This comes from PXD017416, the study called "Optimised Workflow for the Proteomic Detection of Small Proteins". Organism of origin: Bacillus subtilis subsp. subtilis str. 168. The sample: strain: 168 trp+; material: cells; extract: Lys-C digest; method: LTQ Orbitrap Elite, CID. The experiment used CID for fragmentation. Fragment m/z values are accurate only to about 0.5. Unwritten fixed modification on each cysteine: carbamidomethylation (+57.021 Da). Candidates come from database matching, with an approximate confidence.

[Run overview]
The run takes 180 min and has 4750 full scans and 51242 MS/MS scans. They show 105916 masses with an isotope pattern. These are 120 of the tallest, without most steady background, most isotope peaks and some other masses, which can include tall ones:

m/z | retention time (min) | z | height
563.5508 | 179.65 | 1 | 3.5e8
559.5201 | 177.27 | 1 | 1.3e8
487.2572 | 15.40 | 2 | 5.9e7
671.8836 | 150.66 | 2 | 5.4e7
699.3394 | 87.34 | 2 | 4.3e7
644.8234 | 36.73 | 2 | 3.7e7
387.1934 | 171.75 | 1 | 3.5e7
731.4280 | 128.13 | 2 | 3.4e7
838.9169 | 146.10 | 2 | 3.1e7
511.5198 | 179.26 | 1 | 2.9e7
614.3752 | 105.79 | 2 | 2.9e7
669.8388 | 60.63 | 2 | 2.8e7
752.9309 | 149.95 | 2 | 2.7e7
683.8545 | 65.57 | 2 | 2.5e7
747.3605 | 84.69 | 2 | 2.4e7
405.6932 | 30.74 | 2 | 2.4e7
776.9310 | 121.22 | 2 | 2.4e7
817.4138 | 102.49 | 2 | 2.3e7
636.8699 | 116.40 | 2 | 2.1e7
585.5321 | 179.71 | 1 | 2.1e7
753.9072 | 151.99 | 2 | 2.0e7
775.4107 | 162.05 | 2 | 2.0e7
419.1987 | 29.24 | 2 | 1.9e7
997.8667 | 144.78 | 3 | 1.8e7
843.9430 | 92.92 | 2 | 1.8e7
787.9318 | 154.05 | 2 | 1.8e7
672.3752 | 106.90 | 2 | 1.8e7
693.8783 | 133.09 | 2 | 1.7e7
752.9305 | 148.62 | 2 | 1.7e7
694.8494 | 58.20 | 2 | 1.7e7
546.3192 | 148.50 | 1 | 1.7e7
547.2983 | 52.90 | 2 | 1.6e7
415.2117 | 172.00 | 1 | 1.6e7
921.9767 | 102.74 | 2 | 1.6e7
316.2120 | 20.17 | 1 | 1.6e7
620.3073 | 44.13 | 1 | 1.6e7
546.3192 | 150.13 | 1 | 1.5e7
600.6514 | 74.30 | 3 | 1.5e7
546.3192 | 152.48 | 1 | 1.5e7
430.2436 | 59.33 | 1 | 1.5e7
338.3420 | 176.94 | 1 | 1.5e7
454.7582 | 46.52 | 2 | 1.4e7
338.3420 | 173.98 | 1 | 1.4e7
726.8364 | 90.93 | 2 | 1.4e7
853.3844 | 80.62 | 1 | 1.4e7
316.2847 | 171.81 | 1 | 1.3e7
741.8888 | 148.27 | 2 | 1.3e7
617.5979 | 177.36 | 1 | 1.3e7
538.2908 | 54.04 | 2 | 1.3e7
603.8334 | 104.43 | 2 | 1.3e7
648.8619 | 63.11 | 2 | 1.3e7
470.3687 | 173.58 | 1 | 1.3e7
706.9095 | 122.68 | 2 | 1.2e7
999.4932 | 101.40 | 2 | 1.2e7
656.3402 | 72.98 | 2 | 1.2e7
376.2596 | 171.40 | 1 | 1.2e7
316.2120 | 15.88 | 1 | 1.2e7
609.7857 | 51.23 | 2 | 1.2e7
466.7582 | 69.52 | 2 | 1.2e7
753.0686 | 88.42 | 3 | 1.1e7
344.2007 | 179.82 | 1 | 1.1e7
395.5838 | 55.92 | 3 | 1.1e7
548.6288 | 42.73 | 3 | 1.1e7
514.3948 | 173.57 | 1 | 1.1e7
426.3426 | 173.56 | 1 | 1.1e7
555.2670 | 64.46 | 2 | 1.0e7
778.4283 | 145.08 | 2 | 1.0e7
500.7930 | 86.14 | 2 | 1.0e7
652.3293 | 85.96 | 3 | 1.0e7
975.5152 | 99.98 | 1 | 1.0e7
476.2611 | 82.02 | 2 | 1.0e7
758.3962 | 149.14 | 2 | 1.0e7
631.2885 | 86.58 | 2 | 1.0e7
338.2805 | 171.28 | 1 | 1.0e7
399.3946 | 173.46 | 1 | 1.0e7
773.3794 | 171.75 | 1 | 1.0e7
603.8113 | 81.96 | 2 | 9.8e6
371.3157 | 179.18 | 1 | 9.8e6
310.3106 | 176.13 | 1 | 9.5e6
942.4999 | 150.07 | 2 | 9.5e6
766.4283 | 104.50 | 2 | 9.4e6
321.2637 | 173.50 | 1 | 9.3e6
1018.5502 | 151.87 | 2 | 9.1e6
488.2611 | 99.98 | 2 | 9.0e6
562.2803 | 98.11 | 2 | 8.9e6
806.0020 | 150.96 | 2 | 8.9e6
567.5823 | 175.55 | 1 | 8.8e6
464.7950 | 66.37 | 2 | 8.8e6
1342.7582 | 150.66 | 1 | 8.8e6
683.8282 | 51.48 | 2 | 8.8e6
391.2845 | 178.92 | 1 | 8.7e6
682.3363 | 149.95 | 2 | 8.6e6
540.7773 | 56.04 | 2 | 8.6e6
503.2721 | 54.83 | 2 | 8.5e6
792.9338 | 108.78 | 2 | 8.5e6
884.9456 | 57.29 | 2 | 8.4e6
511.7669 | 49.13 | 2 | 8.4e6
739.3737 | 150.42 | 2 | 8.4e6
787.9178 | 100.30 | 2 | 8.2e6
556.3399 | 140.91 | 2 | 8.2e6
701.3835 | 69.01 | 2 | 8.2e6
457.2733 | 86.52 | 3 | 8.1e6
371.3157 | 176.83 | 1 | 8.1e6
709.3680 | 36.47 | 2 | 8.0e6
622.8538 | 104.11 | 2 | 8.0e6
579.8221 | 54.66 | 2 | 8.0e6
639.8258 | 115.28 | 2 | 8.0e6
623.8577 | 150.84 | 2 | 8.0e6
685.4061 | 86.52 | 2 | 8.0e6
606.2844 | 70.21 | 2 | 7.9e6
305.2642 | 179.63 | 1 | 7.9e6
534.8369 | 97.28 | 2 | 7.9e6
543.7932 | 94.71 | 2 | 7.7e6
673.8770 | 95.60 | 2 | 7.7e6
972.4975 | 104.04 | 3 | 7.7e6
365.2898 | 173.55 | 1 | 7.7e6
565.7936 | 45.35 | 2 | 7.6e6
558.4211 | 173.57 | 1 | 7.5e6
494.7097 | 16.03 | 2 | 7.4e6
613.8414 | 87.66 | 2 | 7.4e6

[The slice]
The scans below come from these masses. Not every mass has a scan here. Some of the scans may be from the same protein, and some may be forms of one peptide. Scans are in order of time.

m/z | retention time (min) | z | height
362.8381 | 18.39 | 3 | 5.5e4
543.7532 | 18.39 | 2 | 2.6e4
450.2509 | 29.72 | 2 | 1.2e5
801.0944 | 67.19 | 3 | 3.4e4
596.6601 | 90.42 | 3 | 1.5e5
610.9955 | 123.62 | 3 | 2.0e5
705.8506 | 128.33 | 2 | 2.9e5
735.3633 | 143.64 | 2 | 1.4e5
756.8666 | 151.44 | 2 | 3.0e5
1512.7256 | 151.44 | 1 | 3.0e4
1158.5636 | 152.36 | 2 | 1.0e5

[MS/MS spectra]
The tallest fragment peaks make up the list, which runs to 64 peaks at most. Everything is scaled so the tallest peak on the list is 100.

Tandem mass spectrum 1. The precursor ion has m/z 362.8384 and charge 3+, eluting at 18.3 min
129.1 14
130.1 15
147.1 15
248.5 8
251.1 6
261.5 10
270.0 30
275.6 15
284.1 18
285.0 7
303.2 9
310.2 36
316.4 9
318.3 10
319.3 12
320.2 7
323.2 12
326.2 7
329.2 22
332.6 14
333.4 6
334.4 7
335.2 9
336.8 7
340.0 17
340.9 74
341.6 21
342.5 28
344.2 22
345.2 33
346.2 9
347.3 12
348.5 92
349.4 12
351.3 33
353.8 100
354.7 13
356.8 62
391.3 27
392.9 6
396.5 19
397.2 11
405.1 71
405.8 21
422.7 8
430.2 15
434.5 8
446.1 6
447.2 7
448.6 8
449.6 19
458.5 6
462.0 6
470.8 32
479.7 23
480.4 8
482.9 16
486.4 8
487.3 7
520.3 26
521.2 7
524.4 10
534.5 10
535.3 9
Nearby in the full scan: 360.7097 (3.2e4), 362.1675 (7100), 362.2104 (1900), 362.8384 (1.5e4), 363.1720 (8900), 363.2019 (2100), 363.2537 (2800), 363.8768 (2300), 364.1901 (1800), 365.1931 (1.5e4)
Peak labels: 147.1 [y1 +K]; 391.3 [y3 +LM]; 520.3 [y4 +E]; 329.2 [y5^2 +H]; 430.2 [b3 +[+43.0058]-DRD]; 284.1 [b4^2 +H]; 348.5 [b5^2 +E]; 405.1 [b6^2 +L]; 470.8 [b7^2 +M]; 356.8 [parent-18^3]; 521.2 [y4 isotope]
Top candidate: [+43.0058]-DRDHELMK (40%); else other (60%)

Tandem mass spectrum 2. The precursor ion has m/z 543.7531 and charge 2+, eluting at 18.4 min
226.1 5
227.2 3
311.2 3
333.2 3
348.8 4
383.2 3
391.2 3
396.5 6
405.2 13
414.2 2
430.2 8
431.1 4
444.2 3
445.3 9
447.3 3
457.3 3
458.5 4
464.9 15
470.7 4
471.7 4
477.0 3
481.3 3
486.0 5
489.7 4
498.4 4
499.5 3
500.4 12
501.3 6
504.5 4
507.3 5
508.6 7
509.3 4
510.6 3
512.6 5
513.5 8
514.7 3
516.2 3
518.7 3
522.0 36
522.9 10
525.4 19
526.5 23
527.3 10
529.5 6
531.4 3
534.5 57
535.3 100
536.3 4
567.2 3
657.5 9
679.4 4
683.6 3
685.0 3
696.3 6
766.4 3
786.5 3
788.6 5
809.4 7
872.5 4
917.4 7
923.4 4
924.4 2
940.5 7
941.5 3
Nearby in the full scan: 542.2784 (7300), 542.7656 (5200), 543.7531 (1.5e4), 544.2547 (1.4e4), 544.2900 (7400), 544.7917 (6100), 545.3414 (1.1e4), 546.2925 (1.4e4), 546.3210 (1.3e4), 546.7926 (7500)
Peak labels: 391.2 [y3 +LMK]; 657.5 [y5 +HE]; 464.9 [y7^2 +RD]; 430.2 [b3 +[+43.0058]-DRD]; 696.3 [b5 +HE]; 809.4 [b6 +L]; 405.2 [b6^2]; 940.5 [b7 +M]; 679.4 [b5-17]; 923.4 [b7-17]; 534.5 [parent-18^2]; 924.4 [b7-17 isotope]; 941.5 [b7 isotope]
Top candidate: [+43.0058]-DRDHELMK (35%); else other (65%)

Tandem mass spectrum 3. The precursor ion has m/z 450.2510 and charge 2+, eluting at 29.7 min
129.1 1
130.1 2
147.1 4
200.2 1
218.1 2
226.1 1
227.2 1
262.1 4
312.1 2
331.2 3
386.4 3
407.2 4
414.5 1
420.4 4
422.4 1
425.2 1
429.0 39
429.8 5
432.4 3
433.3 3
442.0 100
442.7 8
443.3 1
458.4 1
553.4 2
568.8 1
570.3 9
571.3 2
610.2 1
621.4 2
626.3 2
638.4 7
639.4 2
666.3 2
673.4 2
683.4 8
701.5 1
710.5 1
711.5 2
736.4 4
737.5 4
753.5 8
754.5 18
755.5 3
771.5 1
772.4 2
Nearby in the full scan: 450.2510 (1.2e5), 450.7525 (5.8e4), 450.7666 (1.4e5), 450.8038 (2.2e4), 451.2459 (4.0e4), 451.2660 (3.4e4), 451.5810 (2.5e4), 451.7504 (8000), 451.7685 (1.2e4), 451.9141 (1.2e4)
Peak labels: 147.1 [y1 +K]; 262.1 [y2 +D]; 638.4 [b5]; 753.5 [b6 +D]; 683.4 [y6-17]; 621.4 [b5-17]; 736.4 [b6-17]; 639.4 [b5 isotope]
Top candidate: [+43.0058]-RELPVDK (90%)

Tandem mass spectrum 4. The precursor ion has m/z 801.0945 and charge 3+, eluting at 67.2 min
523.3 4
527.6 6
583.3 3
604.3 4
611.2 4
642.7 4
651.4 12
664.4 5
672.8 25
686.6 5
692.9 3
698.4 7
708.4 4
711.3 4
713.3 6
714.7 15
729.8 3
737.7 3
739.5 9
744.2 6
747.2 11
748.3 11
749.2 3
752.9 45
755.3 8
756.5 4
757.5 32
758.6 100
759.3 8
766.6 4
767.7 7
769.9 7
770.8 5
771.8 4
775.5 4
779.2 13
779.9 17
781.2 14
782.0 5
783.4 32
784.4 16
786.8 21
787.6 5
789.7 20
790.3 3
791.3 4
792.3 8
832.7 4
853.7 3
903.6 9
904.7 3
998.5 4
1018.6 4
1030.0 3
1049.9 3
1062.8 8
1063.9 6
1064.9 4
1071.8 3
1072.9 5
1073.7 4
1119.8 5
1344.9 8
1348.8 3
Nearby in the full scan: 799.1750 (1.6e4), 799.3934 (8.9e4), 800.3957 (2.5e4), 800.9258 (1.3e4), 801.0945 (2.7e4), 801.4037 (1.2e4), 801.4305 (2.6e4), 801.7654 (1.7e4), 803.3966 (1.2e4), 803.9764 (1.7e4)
Peak labels: 651.4 [y5]; 1348.8 [y13]; 739.5 [y14^2 +E]; 714.7 [b20^3]; 779.2 [y15-18^2 or y15-17^2]
Top candidate: [+43.0058]-GRSLTLRPEGTAAAVRAFNENK (35%); else other (65%)

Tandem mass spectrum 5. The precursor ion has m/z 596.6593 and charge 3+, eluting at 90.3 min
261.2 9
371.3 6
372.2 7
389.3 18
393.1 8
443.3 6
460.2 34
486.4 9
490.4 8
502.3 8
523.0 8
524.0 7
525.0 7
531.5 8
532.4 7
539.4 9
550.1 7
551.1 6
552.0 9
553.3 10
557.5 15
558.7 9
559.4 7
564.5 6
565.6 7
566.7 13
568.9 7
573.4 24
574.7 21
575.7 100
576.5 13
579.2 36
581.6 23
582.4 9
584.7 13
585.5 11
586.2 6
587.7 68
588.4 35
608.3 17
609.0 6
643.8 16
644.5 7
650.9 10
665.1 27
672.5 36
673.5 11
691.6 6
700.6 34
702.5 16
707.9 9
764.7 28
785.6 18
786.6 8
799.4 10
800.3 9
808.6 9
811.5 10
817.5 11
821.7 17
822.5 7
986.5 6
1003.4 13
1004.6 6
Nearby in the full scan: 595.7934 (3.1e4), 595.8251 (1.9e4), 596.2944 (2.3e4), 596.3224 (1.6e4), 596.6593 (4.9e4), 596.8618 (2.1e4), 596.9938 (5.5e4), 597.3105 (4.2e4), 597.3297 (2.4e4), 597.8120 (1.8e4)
Peak labels: 261.2 [y2 +NK]; 389.3 [y3 +Q]; 460.2 [y4 +A]; 573.4 [y5 +L]; 702.5 [y6 +E]; 817.5 [y7 +D]; 1003.4 [y9 +GE]; 502.3 [y9^2]; 650.9 [y12^2 +AIL]; 559.4 [b5]; 672.5 [b6 +I]; 785.6 [b7 +L]; 486.4 [b9^2 +GE]; 608.3 [b11^2 +DE]; 665.1 [b12^2 +L]; 700.6 [b13^2 +A]; 764.7 [b14^2 +Q]; 821.7 [b15^2 +N]; 371.3 [y3-18]; 372.2 [y3-17]; 443.3 [y4-17]; 799.4 [y7-18]; 986.5 [y9-17]; 673.5 [b6 isotope]; 786.6 [b7 isotope]; 1004.6 [y9 isotope]
Top candidate: ARFIAILGEDELAQNK (99%)

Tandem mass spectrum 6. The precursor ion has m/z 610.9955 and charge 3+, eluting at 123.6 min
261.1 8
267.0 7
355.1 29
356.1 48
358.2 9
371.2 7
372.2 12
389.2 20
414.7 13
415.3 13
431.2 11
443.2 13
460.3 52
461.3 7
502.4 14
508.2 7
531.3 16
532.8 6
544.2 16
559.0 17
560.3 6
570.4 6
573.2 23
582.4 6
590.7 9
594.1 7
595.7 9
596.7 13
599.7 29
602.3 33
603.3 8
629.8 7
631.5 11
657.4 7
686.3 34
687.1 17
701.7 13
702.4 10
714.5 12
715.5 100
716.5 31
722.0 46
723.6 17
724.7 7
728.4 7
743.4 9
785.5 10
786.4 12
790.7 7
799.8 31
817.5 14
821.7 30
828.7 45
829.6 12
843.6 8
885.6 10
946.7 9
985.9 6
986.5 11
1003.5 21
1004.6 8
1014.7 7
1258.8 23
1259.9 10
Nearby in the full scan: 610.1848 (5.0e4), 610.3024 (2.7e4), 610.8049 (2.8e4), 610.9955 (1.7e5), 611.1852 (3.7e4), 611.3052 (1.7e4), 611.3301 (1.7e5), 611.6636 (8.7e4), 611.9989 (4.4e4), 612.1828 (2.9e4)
Against scan 5, the neutral mass is about 43.01 Da heavier. Recurring here: scan 5's y2, y3, y4, y6, y7, y9 and y9^2. Shifted by that mass, divided by the ion's charge: scan 5's b5 to 602.3, b6 to 715.5, b7 to 828.7, b11^2 to 629.8, b12^2 to 686.3.
Peak labels: 261.1 [y2 +NK]; 389.2 [y3 +Q]; 460.3 [y4 +A]; 702.4 [y6 +EL]; 817.5 [y7 +D]; 1003.5 [y9 +GE]; 502.4 [y9^2]; 559.0 [y10^2 +L]; 531.3 [b4]; 602.3 [b5 +A]; 715.5 [b6 +I]; 358.2 [b6^2]; 828.7 [b7 +L]; 414.7 [b7^2]; 885.6 [b8 +G]; 1014.7 [b9 +E]; 629.8 [b11^2 +DE]; 686.3 [b12^2 +L]; 722.0 [b13^2 +A]; 371.2 [y3-18]; 372.2 [y3-17]; 443.2 [y4-17 or b8^2]; 573.2 [y5 or y15^3]; 461.3 [y4 isotope]; 603.3 [b5 isotope]; 716.5 [b6 isotope]; 829.6 [b7 isotope]; 1004.6 [y9 isotope]
Top candidate: [+43.0058]-ARFIAILGEDELAQNK (70%); else other (30%)

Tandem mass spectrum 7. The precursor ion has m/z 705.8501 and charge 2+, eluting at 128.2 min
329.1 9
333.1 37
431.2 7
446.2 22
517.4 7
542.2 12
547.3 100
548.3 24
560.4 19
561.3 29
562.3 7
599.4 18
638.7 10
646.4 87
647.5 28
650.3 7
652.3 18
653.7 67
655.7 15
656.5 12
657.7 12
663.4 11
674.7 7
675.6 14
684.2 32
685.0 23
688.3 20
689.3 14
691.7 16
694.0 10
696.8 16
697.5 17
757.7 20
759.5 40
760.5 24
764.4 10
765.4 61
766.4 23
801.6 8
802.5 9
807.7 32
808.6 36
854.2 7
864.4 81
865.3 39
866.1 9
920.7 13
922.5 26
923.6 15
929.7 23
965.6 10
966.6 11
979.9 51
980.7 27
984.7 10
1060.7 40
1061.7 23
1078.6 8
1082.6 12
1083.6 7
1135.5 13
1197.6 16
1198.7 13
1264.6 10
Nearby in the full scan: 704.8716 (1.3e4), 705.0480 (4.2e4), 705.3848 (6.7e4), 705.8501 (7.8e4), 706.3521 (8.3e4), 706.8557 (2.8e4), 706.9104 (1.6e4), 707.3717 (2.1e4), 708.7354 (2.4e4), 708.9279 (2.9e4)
Peak labels: 333.1 [y3 +GEK]; 446.2 [y4 +L]; 547.3 [y5 +T]; 646.4 [y6 +V]; 759.5 [y7 +I]; 922.5 [y8 +Y]; 1082.6 [y9 +C]; 1197.6 [y10 +D]; 599.4 [y10^2]; 329.1 [b3 +[+43.0058]-GID]; 652.3 [b5 +CY]; 765.4 [b6 +I]; 864.4 [b7 +V]; 965.6 [b8 +T]; 1078.6 [b9 +L]; 1135.5 [b10 +G]; 1264.6 [b11 +E]; 696.8 [parent-18^2]; 548.3 [y5 isotope]; 647.5 [y6 isotope]; 760.5 [y7 isotope]; 766.4 [b6 isotope]; 865.3 [b7 isotope]; 923.6 [y8 isotope]; 1083.6 [y9 isotope]; 1198.7 [y10 isotope]
Top candidate: [+43.0058]-GIDCYIVTLGEK (90%)

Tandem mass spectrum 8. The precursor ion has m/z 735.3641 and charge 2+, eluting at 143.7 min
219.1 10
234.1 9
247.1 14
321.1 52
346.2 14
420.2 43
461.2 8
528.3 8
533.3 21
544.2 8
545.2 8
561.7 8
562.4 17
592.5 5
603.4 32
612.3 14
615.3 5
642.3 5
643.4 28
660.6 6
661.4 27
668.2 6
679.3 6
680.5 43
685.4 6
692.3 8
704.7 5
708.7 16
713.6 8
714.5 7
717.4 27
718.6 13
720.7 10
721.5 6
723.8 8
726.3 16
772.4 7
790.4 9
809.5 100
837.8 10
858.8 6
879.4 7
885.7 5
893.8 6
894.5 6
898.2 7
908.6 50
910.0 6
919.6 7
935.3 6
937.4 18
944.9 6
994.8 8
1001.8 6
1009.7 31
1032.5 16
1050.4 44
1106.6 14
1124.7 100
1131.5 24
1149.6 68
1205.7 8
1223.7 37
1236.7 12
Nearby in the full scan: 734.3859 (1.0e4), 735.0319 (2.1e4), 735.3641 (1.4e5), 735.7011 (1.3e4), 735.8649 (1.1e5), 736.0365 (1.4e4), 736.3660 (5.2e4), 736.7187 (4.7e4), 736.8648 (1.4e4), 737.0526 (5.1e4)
Peak labels: 234.1 [y2 +SK]; 321.1 [y3 +S]; 420.2 [y4 +V]; 533.3 [y5 +L]; 680.5 [y6 +F]; 809.5 [y7 +E]; 908.6 [y8 +V]; 1009.7 [y9 +T]; 1124.7 [y10 +D]; 1223.7 [y11 +V]; 612.3 [y11^2]; 247.1 [b2 +DM]; 346.2 [b3 +V]; 461.2 [b4 +D]; 661.4 [b6 +TV]; 790.4 [b7 +E]; 937.4 [b8 +F]; 1050.4 [b9 +L]; 1149.6 [b10 +V]; 1236.7 [b11 +S]; 1106.6 [y10-18]; 1205.7 [y11-18]; 603.4 [y11-18^2]; 544.2 [b5-18]; 545.2 [b5-17]; 643.4 [b6-18]; 772.4 [b7-18]; 1032.5 [b9-18]; 1131.5 [b10-18]; 219.1 [a2]; 726.3 [parent-18^2]
Top candidate: DMVDTVEFLVSSK (99%)

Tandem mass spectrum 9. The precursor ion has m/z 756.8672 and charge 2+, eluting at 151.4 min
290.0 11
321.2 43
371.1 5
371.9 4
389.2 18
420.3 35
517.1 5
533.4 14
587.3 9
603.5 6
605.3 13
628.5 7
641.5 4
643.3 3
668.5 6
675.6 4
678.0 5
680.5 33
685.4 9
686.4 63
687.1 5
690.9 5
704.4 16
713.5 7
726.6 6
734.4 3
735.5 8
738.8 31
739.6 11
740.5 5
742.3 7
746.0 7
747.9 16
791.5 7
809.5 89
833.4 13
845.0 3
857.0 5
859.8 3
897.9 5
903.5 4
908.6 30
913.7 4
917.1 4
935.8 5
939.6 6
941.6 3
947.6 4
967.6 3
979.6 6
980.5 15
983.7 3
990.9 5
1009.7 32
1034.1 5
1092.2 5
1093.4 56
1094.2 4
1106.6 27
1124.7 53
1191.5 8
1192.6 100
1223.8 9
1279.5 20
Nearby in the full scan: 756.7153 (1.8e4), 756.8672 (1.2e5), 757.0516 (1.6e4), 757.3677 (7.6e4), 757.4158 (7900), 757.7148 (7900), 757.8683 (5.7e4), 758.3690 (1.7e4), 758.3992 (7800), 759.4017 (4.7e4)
Relative to scan 8, the neutral mass is about 43.01 Da heavier. The peaks in common include that scan's y4, y5, y6, y7, y8, y9, y10 and y11. Shifted by that mass: scan 8's b2 to 290.0, b3 to 389.2, b6 to 704.4, b7 to 833.4, b8 to 980.5.
Peak labels: 321.2 [y3 +SSK]; 420.3 [y4 +V]; 533.4 [y5 +L]; 680.5 [y6 +F]; 809.5 [y7 +E]; 908.6 [y8 +V]; 1009.7 [y9 +T]; 1124.7 [y10 +D]; 1223.8 [y11 +V]; 678.0 [y12^2 +M]; 290.0 [b2 +[+43.0058]-DM]; 389.2 [b3 +V]; 605.3 [b5 +DT]; 704.4 [b6 +V]; 833.4 [b7 +E]; 980.5 [b8 +F]; 1093.4 [b9 +L]; 1192.6 [b10 +V]; 1279.5 [b11 +S]; 791.5 [y7-18]; 1106.6 [y10-18]; 371.1 [b3-18]; 587.3 [b5-18]; 686.4 [b6-18]; 747.9 [parent-18^2]
Top candidate: [+43.0058]-DMVDTVEFLVSSK (90%)

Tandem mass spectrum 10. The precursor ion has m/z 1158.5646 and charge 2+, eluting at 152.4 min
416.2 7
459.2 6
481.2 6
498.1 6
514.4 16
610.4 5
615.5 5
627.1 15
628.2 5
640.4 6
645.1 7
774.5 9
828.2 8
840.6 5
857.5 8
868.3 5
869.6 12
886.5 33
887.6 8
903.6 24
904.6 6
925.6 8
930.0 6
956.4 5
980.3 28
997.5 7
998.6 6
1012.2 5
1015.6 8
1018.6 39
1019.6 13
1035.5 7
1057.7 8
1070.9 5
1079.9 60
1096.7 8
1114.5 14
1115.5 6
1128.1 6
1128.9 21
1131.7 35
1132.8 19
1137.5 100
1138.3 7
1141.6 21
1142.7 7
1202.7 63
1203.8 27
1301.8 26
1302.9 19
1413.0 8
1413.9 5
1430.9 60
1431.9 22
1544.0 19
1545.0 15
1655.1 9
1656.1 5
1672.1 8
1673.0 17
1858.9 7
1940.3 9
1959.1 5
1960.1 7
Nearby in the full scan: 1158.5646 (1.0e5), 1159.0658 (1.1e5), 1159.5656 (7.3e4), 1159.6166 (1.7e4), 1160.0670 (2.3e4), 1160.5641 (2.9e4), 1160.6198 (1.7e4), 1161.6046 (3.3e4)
Peak labels: 514.4 [y4]; 774.5 [y6 +FI]; 903.6 [y7 +E]; 1018.6 [y8 +D]; 1131.7 [y9 +L]; 1202.7 [y10 +A]; 1301.8 [y11 +V]; 1430.9 [y12 +E]; 1544.0 [y13 +I]; 1672.1 [y14 +Q]; 1959.1 [y17 +TGE]; 980.3 [y17^2]; 1079.9 [y19^2 +AQ]; 459.2 [b4]; 886.5 [b8]; 1015.6 [b9 +E]; 1114.5 [b10 +V]; 610.4 [y5-17]; 1413.0 [y12-18]; 997.5 [b9-18]; 1096.7 [b10-18]; 887.6 [b8 isotope]; 904.6 [y7 isotope]; 1019.6 [y8 isotope]; 1115.5 [b10 isotope]; 1132.8 [y9 isotope]; 1203.8 [y10 isotope]; 1302.9 [y11 isotope]; 1431.9 [y12 isotope]; 1545.0 [y13 isotope]; 1960.1 [y17 isotope]
Top candidate: [+43.0058]-DAQTGEQIEVALDEFIHVMK (70%); else other (30%)

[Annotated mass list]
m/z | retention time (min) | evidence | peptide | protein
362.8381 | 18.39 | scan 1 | [+43.0058]-DRDHELMK (only a guess) | hisS, if the peptide is right
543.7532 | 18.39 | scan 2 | [+43.0058]-DRDHELMK (only a guess) | hisS, if the peptide is right
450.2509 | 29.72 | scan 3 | [+43.0058]-RELPVDK | hisS
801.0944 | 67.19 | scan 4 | [+43.0058]-GRSLTLRPEGTAAAVRAFNENK (only a guess) | hisS, if the peptide is right
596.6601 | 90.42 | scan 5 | ARFIAILGEDELAQNK | hisS
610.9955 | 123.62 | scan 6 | [+43.0058]-ARFIAILGEDELAQNK (uncertain) | hisS, if the peptide is right
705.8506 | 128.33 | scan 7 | [+43.0058]-GIDCYIVTLGEK | hisS
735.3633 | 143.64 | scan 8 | DMVDTVEFLVSSK | fabL
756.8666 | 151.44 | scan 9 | [+43.0058]-DMVDTVEFLVSSK | fabL
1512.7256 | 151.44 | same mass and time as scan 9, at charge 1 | [+43.0058]-DMVDTVEFLVSSK | fabL
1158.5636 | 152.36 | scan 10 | [+43.0058]-DAQTGEQIEVALDEFIHVMK (uncertain) | hisS, if the peptide is right

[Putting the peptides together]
- Scans 3, 5 and 7: 3 peptides of Histidine--tRNA ligase (hisS, O32039). These scans cover residues 322-340 and 380-395 of its 424 residues. Scans 1, 2, 4, 6 and 10 may belong here too.